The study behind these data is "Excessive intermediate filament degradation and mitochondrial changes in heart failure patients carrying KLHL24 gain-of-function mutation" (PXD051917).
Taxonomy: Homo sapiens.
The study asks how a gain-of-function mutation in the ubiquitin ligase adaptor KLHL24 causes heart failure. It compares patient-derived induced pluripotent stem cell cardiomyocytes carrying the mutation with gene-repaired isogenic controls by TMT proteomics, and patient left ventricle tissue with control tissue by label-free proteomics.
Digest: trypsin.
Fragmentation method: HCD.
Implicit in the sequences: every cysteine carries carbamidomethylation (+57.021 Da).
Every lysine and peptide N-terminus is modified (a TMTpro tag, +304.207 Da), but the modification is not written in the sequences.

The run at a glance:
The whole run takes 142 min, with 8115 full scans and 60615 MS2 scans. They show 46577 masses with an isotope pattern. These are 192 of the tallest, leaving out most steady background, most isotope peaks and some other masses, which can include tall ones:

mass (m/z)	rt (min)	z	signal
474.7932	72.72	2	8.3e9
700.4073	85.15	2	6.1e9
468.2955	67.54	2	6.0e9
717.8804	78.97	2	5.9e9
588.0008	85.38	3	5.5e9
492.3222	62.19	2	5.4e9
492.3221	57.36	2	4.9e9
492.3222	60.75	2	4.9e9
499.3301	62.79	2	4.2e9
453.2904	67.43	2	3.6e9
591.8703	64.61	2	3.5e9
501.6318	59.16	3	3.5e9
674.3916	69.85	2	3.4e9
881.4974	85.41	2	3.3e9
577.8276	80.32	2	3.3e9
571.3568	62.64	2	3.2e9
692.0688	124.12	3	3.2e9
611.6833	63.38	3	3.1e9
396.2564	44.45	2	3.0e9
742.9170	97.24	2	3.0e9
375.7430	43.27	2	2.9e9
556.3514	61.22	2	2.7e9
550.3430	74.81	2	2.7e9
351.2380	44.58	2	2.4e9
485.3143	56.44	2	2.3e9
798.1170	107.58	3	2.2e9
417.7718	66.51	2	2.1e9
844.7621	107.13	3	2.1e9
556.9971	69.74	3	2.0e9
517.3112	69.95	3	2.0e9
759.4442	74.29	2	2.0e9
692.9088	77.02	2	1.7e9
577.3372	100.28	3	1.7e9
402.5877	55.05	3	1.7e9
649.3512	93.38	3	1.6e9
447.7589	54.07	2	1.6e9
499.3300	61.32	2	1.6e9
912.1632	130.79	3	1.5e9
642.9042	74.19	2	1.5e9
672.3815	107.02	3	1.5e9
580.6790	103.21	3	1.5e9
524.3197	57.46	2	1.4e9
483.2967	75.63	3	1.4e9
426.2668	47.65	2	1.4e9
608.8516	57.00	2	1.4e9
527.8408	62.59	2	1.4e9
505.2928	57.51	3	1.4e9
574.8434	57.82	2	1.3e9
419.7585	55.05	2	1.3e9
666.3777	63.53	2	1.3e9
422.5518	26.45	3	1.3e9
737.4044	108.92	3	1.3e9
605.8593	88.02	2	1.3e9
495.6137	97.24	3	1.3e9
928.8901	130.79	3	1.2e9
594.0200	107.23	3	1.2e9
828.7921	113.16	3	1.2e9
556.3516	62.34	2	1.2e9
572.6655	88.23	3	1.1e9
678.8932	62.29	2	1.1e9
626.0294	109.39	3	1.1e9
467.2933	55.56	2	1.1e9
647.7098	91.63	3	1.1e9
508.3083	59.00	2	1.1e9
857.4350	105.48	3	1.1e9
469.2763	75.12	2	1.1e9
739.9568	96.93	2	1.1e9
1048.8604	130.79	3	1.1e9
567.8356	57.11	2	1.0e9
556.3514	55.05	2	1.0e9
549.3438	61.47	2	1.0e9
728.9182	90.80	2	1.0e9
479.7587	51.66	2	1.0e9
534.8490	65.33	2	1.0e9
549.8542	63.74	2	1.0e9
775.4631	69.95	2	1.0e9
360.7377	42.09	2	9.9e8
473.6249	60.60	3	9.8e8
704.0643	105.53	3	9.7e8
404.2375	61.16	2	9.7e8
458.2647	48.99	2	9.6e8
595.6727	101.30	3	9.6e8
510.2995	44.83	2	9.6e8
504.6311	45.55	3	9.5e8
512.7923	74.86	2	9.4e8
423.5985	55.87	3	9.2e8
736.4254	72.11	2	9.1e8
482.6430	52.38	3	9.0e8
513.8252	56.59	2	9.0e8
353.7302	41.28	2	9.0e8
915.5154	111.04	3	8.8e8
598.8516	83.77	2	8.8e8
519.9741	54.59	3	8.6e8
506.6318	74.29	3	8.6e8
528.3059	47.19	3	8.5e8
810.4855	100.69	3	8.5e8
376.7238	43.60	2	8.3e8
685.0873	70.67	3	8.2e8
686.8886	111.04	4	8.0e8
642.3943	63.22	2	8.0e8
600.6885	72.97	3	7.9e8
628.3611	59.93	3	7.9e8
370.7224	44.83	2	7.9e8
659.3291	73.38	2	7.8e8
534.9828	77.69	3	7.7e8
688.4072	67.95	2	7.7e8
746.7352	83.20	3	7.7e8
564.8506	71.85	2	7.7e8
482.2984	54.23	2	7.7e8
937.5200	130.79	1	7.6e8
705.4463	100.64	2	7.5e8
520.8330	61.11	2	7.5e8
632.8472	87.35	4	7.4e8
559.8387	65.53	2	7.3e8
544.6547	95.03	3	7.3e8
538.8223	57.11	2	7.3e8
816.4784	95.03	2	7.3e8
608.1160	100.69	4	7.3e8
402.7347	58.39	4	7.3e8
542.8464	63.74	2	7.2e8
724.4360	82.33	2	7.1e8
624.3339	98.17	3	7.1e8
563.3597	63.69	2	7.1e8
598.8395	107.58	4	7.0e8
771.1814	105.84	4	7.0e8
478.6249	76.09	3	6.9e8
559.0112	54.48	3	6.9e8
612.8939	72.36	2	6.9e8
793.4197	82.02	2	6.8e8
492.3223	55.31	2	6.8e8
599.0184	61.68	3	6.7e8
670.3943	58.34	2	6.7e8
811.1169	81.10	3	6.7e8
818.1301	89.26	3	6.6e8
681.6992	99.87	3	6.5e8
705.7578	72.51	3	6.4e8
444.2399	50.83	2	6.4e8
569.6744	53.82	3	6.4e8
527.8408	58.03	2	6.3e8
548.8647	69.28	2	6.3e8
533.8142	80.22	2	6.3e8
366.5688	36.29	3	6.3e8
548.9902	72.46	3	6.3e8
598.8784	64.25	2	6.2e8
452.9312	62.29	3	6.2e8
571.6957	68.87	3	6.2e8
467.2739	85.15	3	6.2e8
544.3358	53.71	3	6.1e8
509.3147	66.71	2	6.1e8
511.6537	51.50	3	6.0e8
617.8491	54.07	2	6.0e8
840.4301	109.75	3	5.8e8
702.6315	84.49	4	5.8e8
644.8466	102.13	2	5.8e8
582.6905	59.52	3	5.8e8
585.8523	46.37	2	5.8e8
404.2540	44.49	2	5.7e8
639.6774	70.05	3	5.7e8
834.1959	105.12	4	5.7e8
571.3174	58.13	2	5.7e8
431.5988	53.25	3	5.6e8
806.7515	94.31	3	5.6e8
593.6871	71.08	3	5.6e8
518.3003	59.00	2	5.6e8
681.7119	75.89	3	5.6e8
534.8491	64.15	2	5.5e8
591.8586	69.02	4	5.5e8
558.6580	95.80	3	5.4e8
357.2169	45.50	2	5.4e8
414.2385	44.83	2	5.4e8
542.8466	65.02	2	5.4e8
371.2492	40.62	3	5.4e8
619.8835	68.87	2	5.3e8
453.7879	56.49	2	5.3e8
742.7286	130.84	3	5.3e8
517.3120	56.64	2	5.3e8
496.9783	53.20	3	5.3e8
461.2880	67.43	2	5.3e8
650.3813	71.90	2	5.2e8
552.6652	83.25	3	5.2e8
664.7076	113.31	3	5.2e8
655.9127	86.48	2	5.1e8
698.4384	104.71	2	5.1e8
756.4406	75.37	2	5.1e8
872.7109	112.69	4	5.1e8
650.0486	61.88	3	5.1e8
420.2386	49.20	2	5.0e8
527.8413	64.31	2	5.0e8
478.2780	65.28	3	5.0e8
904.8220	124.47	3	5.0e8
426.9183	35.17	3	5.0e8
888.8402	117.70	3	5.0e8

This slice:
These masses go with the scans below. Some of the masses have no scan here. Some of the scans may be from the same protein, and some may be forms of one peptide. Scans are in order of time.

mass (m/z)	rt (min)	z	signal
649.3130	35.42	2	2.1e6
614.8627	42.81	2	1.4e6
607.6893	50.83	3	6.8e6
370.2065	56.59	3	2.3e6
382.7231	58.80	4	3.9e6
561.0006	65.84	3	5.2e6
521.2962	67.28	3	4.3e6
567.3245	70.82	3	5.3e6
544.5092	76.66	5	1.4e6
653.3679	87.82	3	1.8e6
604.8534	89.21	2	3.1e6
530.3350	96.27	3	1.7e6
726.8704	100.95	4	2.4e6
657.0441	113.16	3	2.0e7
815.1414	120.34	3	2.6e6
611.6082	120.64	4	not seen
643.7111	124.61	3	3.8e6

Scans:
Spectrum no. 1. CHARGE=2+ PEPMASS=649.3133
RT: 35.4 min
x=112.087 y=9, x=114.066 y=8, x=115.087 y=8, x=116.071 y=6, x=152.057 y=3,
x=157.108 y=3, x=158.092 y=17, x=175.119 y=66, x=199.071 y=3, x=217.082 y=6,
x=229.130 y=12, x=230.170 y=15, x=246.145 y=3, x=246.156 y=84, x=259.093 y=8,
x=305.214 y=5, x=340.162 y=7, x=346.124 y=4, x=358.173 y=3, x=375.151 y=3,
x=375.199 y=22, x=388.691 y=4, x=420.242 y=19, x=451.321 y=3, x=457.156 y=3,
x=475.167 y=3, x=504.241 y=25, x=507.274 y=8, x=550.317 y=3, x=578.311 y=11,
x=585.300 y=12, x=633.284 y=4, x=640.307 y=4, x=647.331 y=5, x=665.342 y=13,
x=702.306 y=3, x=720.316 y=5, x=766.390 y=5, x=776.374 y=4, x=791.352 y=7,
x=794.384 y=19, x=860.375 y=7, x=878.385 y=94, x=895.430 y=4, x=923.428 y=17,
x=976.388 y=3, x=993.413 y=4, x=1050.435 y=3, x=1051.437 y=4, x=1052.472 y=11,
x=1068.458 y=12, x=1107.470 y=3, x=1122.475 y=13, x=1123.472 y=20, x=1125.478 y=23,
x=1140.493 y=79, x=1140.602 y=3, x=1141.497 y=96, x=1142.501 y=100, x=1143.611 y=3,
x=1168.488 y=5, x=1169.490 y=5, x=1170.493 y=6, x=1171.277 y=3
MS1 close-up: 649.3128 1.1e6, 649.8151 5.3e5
Best match: DSASEEEAR, 99%
Fragment assignments: 112.087 imm. R-NH3, 157.108 y1-H2O, 158.092 y1-NH3, 175.119 y1, 199.071 internal-SE-H2O, 217.082 internal-SE, 229.130 y2-NH3, 246.156 y2, 259.093 internal-EE, 305.214 tag ion, 346.124 internal-SEE, 358.173 y3-NH3, 375.151 internal-SASE, 375.199 y3, 420.242 b1, 475.167 internal-SEEE, 504.241 y4, 507.274 b2, 550.317 a3, 578.311 b3, 633.284 y5, 640.307 prec-H2O 2+, 647.331 b4-H2O, 665.342 b4, 702.306 y6-H2O, 720.316 y6, 766.390 a5, 776.374 b5-H2O, 791.352 y7, 794.384 b5, 860.375 y8-H2O, 878.385 y8, 895.430 a6, 923.428 b6, 1052.472 b7

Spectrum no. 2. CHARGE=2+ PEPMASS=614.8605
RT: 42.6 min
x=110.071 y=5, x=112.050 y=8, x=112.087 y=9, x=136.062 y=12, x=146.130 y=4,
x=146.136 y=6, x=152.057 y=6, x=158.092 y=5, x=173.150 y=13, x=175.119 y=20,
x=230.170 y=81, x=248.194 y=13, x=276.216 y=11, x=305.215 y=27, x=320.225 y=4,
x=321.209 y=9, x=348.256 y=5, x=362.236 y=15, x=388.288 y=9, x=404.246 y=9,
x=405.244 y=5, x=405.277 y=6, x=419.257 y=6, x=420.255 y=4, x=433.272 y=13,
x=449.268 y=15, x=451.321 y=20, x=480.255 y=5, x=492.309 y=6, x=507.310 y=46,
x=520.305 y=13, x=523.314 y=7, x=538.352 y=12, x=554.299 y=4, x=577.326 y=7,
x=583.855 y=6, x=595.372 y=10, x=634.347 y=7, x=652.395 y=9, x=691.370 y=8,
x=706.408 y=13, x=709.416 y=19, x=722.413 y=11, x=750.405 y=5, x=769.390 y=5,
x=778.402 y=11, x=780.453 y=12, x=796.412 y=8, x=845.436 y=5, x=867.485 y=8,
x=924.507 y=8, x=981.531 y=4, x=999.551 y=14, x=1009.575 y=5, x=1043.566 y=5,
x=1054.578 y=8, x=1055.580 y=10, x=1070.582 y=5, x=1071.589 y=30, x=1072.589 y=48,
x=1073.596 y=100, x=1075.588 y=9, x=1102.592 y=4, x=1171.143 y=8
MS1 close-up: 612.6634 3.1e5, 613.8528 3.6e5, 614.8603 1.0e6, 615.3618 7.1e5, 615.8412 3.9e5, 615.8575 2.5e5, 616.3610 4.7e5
Best match: GSAGGGSK, 99%
Fragment assignments: 305.215 tag ion, 362.236 b1, 449.268 b2, 451.321 y1, 492.309 a3, 520.305 b3, 538.352 y2, 577.326 b4, 595.372 y3, 634.347 b5, 652.395 y4, 691.370 b6, 709.416 y5, 750.405 a7, 778.402 b7, 780.453 y6, 867.485 y7

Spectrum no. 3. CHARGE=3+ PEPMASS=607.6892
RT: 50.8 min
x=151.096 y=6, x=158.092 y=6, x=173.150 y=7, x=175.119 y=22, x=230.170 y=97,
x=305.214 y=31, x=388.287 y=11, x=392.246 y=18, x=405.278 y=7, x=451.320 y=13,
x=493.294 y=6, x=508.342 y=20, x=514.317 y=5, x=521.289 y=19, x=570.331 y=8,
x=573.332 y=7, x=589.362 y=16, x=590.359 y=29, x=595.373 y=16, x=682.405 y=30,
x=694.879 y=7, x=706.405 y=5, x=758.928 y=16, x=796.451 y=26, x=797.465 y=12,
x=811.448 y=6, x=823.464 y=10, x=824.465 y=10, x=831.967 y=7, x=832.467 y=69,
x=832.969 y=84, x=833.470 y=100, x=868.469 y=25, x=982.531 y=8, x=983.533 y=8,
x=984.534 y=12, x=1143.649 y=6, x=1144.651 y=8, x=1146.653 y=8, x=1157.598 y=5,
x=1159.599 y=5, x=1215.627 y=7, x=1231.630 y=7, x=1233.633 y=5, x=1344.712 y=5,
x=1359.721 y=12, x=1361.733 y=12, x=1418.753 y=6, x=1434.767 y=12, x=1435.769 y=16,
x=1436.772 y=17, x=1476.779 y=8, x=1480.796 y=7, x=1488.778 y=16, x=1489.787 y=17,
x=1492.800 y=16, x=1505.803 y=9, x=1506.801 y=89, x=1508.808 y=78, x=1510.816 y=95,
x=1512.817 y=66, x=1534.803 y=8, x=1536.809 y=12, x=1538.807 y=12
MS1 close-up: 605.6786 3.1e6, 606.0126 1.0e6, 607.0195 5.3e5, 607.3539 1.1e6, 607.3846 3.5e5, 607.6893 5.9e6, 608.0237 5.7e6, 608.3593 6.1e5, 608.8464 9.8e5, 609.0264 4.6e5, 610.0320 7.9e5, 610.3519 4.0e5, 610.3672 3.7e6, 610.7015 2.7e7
Best match: SEKDTNSK, 55% or another sequence or form, 45%
Fragment assignments: 305.214 tag ion, 392.246 b1, 451.320 y1, 493.294 a2, 521.289 b2, 706.405 y7-H2O 2+, 868.469 y5

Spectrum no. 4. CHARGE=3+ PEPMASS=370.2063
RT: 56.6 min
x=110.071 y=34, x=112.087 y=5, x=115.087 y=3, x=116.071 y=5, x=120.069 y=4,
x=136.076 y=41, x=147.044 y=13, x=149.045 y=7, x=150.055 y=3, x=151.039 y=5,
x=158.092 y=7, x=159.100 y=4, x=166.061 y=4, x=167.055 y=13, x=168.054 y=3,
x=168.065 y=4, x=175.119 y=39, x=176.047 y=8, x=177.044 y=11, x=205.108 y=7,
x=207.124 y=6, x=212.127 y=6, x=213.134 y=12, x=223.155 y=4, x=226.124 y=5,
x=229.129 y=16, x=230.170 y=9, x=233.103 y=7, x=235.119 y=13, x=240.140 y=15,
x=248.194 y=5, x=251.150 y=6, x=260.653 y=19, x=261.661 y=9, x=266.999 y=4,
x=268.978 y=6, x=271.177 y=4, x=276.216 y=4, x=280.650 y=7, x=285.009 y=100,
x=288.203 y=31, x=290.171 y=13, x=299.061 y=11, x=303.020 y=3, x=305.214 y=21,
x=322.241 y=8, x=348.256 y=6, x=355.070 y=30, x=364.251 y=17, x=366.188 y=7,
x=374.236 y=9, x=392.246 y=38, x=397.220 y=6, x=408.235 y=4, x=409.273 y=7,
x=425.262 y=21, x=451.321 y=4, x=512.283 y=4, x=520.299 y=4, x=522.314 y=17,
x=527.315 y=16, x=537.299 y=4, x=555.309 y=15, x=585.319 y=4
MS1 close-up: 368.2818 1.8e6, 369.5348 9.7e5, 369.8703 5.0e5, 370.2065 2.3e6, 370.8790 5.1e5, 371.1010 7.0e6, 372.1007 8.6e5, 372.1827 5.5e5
Best match: none found

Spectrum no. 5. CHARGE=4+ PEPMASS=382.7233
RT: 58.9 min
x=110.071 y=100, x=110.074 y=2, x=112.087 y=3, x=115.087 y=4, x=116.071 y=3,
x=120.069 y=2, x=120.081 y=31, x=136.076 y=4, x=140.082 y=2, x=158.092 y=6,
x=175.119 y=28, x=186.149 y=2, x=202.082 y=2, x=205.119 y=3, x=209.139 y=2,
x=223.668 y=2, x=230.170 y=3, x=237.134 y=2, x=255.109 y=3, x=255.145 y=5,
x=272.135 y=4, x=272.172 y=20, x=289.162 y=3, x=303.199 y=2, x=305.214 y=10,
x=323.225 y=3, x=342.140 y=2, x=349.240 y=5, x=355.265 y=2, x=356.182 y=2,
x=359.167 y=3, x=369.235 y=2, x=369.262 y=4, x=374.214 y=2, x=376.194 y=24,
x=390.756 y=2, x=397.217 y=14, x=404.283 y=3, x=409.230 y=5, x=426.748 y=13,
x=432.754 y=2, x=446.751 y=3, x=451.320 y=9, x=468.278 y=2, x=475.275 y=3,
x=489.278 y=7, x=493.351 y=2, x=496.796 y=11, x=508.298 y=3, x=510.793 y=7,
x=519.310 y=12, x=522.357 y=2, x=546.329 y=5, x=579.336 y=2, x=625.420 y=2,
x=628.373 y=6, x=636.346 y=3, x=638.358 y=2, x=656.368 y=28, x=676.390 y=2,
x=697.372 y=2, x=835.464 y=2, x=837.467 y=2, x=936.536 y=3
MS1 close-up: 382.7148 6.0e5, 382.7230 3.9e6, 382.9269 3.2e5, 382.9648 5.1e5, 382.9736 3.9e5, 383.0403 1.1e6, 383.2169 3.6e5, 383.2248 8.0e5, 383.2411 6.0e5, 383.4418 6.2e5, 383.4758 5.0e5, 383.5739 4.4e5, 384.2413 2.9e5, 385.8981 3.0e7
Best match: YLRDPAVHPR, 99%
Fragment assignments: 110.071 imm. H, 112.087 imm. R-NH3, 136.076 imm. Y, 158.092 y1-NH3, 175.119 y1, 205.119 y3 2+, 209.139 internal-VH-CO, 237.134 internal-VH, 255.145 y2-NH3, 272.135 internal-RD, 272.172 y2, 305.214 tag ion, 369.235 b3 2+, 409.230 y3, 426.748 b4 2+, 468.278 b1, 475.275 b5 2+, 508.298 y4, 510.793 b6 2+, 579.336 y5, 676.390 y6, 835.464 b4-NH3

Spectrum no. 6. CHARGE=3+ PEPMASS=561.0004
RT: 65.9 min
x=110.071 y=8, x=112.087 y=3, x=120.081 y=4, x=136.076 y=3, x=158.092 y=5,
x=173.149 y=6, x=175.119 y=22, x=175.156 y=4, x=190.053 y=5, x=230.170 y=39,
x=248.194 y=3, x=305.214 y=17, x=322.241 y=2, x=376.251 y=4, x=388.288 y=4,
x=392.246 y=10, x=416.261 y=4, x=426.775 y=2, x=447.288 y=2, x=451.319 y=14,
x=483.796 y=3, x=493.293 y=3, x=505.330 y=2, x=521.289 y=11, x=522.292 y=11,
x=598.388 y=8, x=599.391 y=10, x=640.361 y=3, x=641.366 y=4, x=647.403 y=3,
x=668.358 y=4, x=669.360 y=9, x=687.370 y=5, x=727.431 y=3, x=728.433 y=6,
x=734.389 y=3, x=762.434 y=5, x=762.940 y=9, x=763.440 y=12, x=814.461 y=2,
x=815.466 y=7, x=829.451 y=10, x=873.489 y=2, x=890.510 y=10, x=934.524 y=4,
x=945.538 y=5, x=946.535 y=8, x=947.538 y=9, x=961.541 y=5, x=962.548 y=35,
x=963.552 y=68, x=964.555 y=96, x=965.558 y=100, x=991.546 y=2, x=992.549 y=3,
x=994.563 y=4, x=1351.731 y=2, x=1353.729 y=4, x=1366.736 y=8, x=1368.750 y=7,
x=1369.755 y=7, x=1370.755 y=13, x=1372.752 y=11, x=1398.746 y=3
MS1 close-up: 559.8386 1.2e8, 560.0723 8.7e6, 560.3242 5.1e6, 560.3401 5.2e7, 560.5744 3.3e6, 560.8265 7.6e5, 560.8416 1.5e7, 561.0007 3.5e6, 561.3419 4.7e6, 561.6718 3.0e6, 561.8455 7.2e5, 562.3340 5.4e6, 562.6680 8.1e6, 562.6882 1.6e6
Best match: KDNVAEQLR, 90%
Fragment assignments: 112.087 imm. R-NH3, 158.092 y1-NH3, 175.119 y1, 305.214 tag ion, 416.261 y3, 426.775 b2 2+, 483.796 b3 2+, 829.451 y7

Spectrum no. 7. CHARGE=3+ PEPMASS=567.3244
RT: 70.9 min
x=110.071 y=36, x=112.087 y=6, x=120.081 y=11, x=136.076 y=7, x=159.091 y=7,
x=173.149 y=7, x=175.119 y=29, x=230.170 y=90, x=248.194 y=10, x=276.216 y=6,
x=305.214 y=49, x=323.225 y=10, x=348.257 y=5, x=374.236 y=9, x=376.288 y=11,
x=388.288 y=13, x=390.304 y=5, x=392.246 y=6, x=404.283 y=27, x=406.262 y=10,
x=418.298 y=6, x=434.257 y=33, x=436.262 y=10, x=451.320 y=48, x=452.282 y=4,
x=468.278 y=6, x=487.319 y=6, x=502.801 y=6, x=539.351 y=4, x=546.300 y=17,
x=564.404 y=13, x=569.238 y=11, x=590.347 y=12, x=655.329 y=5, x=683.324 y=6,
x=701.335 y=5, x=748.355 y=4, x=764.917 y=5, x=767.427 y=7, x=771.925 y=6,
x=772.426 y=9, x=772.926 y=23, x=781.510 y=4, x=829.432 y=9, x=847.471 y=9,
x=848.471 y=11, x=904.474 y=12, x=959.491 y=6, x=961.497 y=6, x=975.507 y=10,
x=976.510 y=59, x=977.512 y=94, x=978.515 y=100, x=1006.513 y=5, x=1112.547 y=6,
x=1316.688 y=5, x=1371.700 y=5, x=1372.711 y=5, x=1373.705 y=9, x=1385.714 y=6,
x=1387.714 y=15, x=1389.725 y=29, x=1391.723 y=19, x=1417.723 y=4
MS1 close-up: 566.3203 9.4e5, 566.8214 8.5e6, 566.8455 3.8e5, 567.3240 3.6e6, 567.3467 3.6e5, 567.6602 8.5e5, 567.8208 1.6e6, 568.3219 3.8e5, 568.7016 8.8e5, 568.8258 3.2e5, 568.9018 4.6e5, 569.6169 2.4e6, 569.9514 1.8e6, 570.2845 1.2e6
Best match: SVTADRWEK, 90%
Fragment assignments: 112.087 imm. R-NH3, 159.091 imm. W, 305.214 tag ion, 392.246 b1, 451.320 y1, 546.300 y6-NH3 2+

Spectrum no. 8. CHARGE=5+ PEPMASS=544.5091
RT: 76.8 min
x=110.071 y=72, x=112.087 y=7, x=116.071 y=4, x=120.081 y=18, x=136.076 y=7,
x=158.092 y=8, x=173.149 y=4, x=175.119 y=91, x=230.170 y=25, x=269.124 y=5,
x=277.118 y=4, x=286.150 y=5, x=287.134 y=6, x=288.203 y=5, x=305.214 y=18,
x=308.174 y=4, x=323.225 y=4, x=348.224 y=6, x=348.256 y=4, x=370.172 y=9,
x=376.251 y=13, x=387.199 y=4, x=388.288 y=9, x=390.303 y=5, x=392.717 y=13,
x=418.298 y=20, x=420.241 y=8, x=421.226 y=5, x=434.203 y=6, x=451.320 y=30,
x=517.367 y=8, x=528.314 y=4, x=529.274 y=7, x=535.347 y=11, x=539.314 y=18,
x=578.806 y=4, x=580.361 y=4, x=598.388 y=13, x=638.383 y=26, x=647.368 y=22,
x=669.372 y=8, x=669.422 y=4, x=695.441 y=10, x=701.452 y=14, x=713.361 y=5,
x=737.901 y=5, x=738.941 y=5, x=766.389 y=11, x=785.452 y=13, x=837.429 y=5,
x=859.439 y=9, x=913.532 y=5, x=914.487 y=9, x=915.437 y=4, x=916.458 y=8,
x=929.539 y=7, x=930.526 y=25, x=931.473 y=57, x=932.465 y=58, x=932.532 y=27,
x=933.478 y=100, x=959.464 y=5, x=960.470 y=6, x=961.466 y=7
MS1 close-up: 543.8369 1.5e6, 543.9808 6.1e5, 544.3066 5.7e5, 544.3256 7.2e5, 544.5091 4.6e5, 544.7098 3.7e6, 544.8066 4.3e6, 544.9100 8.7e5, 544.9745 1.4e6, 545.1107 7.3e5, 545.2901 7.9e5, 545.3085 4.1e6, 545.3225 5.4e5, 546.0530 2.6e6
Best match: DLNHICVINEHGKEK, 99%
Fragment assignments: 110.071 imm. H, 305.214 tag ion, 392.717 b4 2+, 420.241 b1, 451.320 y1, 529.274 b6 2+, 535.347 y4 2+, 578.806 b7 2+, 580.361 y2, 647.368 b3

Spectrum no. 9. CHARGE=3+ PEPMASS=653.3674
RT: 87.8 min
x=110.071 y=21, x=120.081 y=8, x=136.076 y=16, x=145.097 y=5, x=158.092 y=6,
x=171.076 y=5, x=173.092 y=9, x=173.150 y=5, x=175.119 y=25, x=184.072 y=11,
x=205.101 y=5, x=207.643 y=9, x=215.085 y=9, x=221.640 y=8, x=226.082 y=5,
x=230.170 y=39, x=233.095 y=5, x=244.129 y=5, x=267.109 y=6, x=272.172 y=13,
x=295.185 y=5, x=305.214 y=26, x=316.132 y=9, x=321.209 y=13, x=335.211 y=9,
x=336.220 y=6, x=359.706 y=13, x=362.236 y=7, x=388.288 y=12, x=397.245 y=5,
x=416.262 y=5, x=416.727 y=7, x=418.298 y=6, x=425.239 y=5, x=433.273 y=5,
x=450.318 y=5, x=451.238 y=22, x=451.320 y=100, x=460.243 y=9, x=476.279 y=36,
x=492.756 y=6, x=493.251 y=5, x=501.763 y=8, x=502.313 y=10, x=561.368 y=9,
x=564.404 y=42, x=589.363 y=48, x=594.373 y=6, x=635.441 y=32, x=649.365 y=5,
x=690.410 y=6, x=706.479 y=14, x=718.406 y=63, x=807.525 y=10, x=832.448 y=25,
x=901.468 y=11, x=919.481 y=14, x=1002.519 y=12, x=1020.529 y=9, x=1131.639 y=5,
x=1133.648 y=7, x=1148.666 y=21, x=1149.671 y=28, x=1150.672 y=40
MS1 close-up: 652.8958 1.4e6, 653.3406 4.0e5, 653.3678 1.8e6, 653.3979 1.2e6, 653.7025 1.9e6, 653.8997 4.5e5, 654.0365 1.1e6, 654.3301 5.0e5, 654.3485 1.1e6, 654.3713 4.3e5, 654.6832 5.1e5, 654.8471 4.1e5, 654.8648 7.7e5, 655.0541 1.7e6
Best match: GNLENSTMTAAIK, 99%
Fragment assignments: 145.097 internal-TA-CO, 173.092 internal-TA, 205.101 internal-TM-CO, 215.085 internal-TM-H2O, 233.095 internal-TM, 244.129 internal-TAA, 305.214 tag ion, 362.236 b1, 451.320 y1, 476.279 b2, 561.368 a3, 564.404 y2, 589.363 b3, 635.441 y3, 690.410 a4, 706.479 y4, 718.406 b4, 807.525 y5, 832.448 b5, 901.468 b6-H2O, 919.481 b6, 1002.519 b7-H2O, 1020.529 b7

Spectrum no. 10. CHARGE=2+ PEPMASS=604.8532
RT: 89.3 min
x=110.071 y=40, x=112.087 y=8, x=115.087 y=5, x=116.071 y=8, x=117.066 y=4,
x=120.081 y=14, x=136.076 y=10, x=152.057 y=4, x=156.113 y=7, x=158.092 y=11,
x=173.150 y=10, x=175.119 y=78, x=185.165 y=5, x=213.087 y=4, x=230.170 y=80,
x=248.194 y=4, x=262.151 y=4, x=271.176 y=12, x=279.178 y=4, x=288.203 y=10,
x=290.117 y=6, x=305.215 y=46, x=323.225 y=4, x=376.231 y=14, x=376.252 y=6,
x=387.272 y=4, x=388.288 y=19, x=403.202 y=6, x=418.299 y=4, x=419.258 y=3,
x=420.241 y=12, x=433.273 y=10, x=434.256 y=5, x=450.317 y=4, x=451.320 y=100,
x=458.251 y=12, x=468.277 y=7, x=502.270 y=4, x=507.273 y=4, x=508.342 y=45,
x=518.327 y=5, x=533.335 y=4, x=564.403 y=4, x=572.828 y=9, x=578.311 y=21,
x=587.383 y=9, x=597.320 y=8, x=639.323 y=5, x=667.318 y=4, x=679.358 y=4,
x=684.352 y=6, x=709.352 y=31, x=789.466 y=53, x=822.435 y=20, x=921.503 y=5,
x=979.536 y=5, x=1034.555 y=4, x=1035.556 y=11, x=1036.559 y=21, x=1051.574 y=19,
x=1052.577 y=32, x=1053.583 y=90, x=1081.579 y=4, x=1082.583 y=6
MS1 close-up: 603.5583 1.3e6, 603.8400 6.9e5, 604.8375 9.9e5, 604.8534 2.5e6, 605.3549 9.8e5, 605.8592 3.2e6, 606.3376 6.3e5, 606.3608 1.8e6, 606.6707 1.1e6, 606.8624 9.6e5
Best match: DSAMLVLR, 99%
Fragment assignments: 112.087 imm. R-NH3, 158.092 y1-NH3, 175.119 y1, 271.176 y2-NH3, 288.203 y2, 290.117 internal-SAM, 305.215 tag ion, 387.272 y3, 403.202 internal-SAML, 420.241 b1, 507.273 b2, 578.311 b3, 709.352 b4, 789.466 y7, 822.435 b5, 921.503 b6

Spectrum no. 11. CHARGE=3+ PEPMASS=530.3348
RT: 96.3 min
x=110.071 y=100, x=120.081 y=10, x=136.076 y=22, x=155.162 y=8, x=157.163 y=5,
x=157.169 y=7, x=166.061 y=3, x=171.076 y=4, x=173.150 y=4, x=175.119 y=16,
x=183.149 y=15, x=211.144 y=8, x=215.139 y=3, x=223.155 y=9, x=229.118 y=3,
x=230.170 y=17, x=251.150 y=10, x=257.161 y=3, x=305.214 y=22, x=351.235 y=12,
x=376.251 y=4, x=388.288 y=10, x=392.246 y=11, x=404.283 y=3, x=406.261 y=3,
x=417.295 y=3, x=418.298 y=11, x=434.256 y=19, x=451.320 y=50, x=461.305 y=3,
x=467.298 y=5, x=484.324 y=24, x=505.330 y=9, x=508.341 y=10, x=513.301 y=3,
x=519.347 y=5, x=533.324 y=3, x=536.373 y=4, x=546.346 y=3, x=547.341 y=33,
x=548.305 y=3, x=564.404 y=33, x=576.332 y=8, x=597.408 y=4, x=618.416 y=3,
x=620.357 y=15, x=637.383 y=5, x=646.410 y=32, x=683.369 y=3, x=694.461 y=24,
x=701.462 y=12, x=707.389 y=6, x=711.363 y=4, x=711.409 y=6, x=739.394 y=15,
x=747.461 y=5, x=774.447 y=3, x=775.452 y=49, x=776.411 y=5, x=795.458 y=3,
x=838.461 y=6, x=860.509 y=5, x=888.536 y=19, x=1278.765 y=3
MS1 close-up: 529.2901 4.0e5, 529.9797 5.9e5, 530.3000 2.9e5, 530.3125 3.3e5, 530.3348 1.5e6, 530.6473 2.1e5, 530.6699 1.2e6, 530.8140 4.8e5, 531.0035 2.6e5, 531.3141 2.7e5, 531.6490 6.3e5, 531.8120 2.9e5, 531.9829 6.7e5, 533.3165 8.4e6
Best match: ELVELHLK, 99%
Fragment assignments: 110.071 imm. H, 223.155 internal-LH-CO, 229.118 internal-VE, 251.150 internal-LH, 305.214 tag ion, 351.235 y3 2+, 406.261 a1, 434.256 b1, 451.320 y1, 513.301 b6 2+, 519.347 a2, 547.341 b2, 564.404 y2, 618.416 a3, 646.410 b3, 701.462 y3, 747.461 a4, 775.452 b4, 888.536 b5

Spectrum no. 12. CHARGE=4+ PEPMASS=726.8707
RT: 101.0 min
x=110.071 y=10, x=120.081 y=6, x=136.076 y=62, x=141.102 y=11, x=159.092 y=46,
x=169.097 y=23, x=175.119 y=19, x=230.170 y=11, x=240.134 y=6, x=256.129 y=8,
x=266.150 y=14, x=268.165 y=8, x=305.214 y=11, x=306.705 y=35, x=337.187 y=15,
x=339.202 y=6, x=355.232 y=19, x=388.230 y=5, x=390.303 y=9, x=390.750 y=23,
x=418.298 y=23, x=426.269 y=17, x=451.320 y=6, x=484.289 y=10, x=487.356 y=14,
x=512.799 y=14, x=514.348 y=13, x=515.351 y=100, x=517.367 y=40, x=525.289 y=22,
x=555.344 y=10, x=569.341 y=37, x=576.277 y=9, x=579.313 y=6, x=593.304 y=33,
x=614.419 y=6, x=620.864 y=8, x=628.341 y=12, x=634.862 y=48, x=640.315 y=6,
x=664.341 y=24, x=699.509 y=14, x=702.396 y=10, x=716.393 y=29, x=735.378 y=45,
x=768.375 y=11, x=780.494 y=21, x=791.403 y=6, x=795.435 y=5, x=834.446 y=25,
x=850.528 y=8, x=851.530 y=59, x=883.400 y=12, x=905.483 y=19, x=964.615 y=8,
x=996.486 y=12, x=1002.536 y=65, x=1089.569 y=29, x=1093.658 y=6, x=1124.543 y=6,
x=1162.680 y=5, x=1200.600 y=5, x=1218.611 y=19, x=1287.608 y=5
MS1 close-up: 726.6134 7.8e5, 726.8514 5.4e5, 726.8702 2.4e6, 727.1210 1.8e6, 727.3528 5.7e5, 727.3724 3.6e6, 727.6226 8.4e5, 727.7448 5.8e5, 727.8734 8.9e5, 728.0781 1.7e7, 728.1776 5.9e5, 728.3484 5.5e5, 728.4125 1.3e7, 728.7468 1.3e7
Best match: DKDGLMYWYQLDQDHNVR, 99%
Fragment assignments: 110.071 imm. H, 136.076 imm. Y, 159.092 imm. W, 175.119 y1, 305.214 tag ion, 388.230 y3, 484.289 b3 2+, 512.799 b4 2+, 525.289 y4, 569.341 b5 2+, 634.862 b6 2+, 640.315 y5, 716.393 b7 2+, 768.375 y6, 883.400 y7, 996.486 y8, 1002.536 b11-H2O 2+, 1124.543 y9, 1287.608 y10

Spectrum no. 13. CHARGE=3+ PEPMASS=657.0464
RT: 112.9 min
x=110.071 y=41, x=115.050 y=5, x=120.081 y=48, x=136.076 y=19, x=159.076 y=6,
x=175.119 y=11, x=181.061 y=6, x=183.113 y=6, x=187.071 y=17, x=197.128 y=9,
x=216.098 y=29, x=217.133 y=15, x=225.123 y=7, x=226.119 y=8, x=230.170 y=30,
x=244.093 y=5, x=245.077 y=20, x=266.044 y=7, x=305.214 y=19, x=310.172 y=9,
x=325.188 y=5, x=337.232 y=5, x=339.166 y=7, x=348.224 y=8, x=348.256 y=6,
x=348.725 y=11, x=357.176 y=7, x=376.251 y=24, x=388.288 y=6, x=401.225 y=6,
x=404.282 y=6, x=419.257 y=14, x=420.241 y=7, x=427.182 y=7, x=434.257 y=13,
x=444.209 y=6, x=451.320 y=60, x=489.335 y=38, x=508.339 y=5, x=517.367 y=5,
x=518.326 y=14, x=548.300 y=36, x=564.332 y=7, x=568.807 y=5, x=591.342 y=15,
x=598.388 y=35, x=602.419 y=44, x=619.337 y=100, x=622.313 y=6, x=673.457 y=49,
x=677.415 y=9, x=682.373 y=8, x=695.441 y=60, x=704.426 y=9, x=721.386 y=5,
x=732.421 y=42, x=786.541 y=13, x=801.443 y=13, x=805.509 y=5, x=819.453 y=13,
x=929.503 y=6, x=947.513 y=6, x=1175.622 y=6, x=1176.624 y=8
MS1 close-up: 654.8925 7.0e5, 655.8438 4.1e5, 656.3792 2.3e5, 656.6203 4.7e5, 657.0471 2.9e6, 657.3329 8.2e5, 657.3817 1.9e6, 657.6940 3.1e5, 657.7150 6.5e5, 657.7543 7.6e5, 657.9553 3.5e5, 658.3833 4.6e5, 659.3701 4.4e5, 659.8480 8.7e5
Best match: ENALSQLDVPFK, 99%
Fragment assignments: 120.081 imm. F, 197.128 internal-VP, 216.098 internal-SQ, 305.214 tag ion, 348.224 y3 2+, 357.176 internal-QLD, 434.257 b1, 444.209 internal-SQLD, 451.320 y1, 548.300 b2, 591.342 a3, 598.388 y2, 619.337 b3, 695.441 y3, 704.426 a4, 732.421 b4, 801.443 b5-H2O, 819.453 b5, 929.503 b6-H2O, 947.513 b6, 1175.622 b8, 1176.624 b8 iso1

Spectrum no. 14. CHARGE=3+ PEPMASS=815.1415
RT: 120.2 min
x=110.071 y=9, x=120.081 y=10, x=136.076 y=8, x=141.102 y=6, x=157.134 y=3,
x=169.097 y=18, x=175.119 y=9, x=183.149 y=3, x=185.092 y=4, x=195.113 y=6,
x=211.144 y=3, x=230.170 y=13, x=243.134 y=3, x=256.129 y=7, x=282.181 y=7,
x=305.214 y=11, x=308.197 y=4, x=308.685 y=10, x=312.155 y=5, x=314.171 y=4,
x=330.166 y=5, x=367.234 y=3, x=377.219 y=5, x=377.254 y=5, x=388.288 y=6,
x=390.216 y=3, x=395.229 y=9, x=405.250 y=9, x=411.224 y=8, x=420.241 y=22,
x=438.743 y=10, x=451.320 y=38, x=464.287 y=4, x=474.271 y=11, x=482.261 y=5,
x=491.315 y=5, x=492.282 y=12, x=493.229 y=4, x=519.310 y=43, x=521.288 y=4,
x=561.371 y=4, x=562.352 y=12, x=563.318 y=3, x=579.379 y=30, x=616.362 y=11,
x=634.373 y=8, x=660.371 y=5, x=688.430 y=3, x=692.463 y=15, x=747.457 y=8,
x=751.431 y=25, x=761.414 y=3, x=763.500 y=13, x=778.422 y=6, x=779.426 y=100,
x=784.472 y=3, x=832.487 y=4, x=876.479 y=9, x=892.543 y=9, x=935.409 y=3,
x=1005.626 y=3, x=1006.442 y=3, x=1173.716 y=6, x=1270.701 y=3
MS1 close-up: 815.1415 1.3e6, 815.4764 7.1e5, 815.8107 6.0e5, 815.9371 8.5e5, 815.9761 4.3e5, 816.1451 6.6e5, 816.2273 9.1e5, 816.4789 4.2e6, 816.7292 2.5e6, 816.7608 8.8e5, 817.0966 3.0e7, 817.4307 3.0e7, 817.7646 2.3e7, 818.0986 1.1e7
Best match: DVPYPPPLSPAIEAIQK, 99%
Fragment assignments: 136.076 imm. Y, 141.102 internal-PA-CO, 169.097 internal-PA, 183.149 internal-PL-CO, 185.092 internal-SP, 195.113 internal-PP, 211.144 internal-PL, 243.134 internal-IE, 256.129 internal-SPA, 282.181 internal-PAI, 305.214 tag ion, 308.197 internal-PPL, 314.171 internal-AIE, 395.229 internal-PPLS, 405.250 internal-PPPL, 411.224 internal-PAIE, 420.241 b1, 451.320 y1, 482.261 internal-PAIEA, 491.315 a2, 492.282 internal-PPPLS, 519.310 b2, 561.371 y2-H2O, 562.352 y2-NH3, 563.318 internal-PPLSPA, 579.379 y2, 616.362 b3, 692.463 y3, 751.431 a4, 761.414 b4-H2O, 763.500 y4, 779.426 b4, 784.472 y12 2+, 876.479 b5, 892.543 y5, 1005.626 y6, 1173.716 y8, 1270.701 b9

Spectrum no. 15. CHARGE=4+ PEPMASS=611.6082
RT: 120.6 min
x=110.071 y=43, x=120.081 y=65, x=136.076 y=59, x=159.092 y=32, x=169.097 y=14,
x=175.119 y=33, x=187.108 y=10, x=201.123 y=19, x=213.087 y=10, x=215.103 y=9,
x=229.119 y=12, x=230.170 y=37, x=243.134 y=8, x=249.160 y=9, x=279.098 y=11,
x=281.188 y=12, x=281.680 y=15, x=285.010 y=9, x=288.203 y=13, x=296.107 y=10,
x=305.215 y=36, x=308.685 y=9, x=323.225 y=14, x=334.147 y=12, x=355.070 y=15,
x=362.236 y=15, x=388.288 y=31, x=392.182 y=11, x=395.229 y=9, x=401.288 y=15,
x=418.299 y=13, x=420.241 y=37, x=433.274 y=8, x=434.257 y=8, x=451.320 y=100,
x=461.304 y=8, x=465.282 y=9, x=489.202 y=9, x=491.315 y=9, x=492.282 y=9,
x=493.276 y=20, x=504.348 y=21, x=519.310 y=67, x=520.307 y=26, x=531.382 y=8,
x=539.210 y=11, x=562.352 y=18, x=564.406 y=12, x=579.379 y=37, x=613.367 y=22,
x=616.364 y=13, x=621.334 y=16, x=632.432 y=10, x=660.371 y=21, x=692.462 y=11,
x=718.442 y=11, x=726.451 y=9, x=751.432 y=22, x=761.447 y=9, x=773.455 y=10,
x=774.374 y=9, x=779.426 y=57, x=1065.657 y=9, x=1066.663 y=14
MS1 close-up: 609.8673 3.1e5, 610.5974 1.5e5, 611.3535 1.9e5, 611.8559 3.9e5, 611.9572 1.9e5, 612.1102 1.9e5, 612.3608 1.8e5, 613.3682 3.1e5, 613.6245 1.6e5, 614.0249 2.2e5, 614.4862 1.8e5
The same neutral mass as scan 14, in a different charge state and at about the same time. The peaks in common include that scan's b1, b2, b3, b4, y1, y2 and y3.
Best match: DVPYPPPLSPAIEAIQK, 90%
Fragment assignments: 136.076 imm. Y, 281.680 y2-NH3 2+, 305.215 tag ion, 395.229 internal-PPLS, 420.241 b1, 451.320 y1, 491.315 a2, 492.282 internal-PPPLS, 519.310 b2, 562.352 y2-NH3, 579.379 y2, 616.364 b3, 692.462 y3, 751.432 a4, 779.426 b4

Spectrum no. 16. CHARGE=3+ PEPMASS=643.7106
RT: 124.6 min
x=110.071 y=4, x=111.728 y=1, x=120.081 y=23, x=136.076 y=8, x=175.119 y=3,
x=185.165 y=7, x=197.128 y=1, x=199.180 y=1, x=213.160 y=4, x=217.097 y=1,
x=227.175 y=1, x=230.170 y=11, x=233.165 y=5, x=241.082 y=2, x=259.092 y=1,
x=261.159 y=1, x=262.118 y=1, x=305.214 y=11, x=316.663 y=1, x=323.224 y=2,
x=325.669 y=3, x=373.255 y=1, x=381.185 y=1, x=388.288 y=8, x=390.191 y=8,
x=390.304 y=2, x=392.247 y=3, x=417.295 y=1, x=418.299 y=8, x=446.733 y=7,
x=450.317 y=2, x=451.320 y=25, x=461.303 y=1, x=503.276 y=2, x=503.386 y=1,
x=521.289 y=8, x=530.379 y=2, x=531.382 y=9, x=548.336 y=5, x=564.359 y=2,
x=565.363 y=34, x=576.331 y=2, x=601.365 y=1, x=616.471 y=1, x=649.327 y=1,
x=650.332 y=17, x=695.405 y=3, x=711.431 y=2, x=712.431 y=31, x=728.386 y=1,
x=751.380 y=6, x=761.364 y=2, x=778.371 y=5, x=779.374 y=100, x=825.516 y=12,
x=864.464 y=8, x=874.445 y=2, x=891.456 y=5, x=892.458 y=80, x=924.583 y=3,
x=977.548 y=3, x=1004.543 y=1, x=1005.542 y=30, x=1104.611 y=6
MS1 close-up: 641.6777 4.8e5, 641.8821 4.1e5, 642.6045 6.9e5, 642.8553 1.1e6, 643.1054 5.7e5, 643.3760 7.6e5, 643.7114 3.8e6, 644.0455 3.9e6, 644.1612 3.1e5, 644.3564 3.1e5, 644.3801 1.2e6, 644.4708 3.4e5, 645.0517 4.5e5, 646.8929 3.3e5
Best match: SEEELLVIFNK, 99%
Fragment assignments: 120.081 imm. F, 185.165 internal-LV-CO, 199.180 internal-LL-CO, 213.160 internal-LV, 227.175 internal-LL, 233.165 internal-IF-CO, 241.082 internal-EE-H2O, 259.092 internal-EE, 261.159 internal-IF, 262.118 internal-FN, 305.214 tag ion, 392.247 b1, 451.320 y1, 503.276 b2-H2O, 521.289 b2, 548.336 y2-NH3, 565.363 y2, 650.332 b3, 695.405 y3-NH3, 712.431 y3, 751.380 a4, 761.364 b4-H2O, 779.374 b4, 825.516 y4, 864.464 a5, 874.445 b5-H2O, 892.458 b5, 924.583 y5, 977.548 a6, 1005.542 b6, 1104.611 b7

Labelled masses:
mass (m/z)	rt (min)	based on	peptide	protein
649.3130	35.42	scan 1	DSASEEEAR	LYAR
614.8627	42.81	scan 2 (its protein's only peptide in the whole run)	GSAGGGSK	ZSWIM8 (rests on one peptide)
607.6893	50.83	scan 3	SEKDTNSK (uncertain)	RSF1, if the peptide is right
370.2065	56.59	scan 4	unlabelled	-
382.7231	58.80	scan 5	YLRDPAVHPR	NUP188
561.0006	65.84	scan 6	KDNVAEQLR	PTGR2
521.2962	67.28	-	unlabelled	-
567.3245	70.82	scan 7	SVTADRWEK	RSF1
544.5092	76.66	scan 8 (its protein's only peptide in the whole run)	DLNHICVINEHGKEK	PRTFDC1 (rests on one peptide)
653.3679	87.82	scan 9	GNLENSTMTAAIK	VPS13A
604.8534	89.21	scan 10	DSAMLVLR	NUP188
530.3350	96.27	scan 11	ELVELHLK	RSF1
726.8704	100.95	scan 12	DKDGLMYWYQLDQDHNVR	RSF1
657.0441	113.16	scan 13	ENALSQLDVPFK	VPS13A
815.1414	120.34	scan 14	DVPYPPPLSPAIEAIQK	PTGR2
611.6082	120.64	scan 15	DVPYPPPLSPAIEAIQK	PTGR2
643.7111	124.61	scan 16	SEEELLVIFNK	LYAR

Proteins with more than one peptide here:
- Scans 1 and 16: 2 peptides of Cell growth-regulating nucleolar protein (LYAR, Q9NX58). These scans cover residues 257-265 and 350-360 of its 379 residues.
- Scans 5 and 10: 2 peptides of Nucleoporin NUP188 (NUP188, Q5SRE5). These scans cover residues 997-1004 and 1669-1678 of its 1749 residues.
- Scans 6, 14 and 15: 2 peptides of Prostaglandin reductase 2 (PTGR2, Q8N8N7). These scans cover residues 210-218 and 262-278 of its 351 residues.
- Scans 7, 11 and 12: 3 peptides of Remodeling and spacing factor 1 (RSF1, Q96T23). These scans cover residues 66-73, 81-89 and 157-174 of its 1441 residues. Scan 3 may belong here too.
- Scans 9 and 13: 2 peptides of Intermembrane lipid transfer protein VPS13A (VPS13A, Q96RL7). These scans cover residues 45-56 and 1589-1601 of its 3174 residues.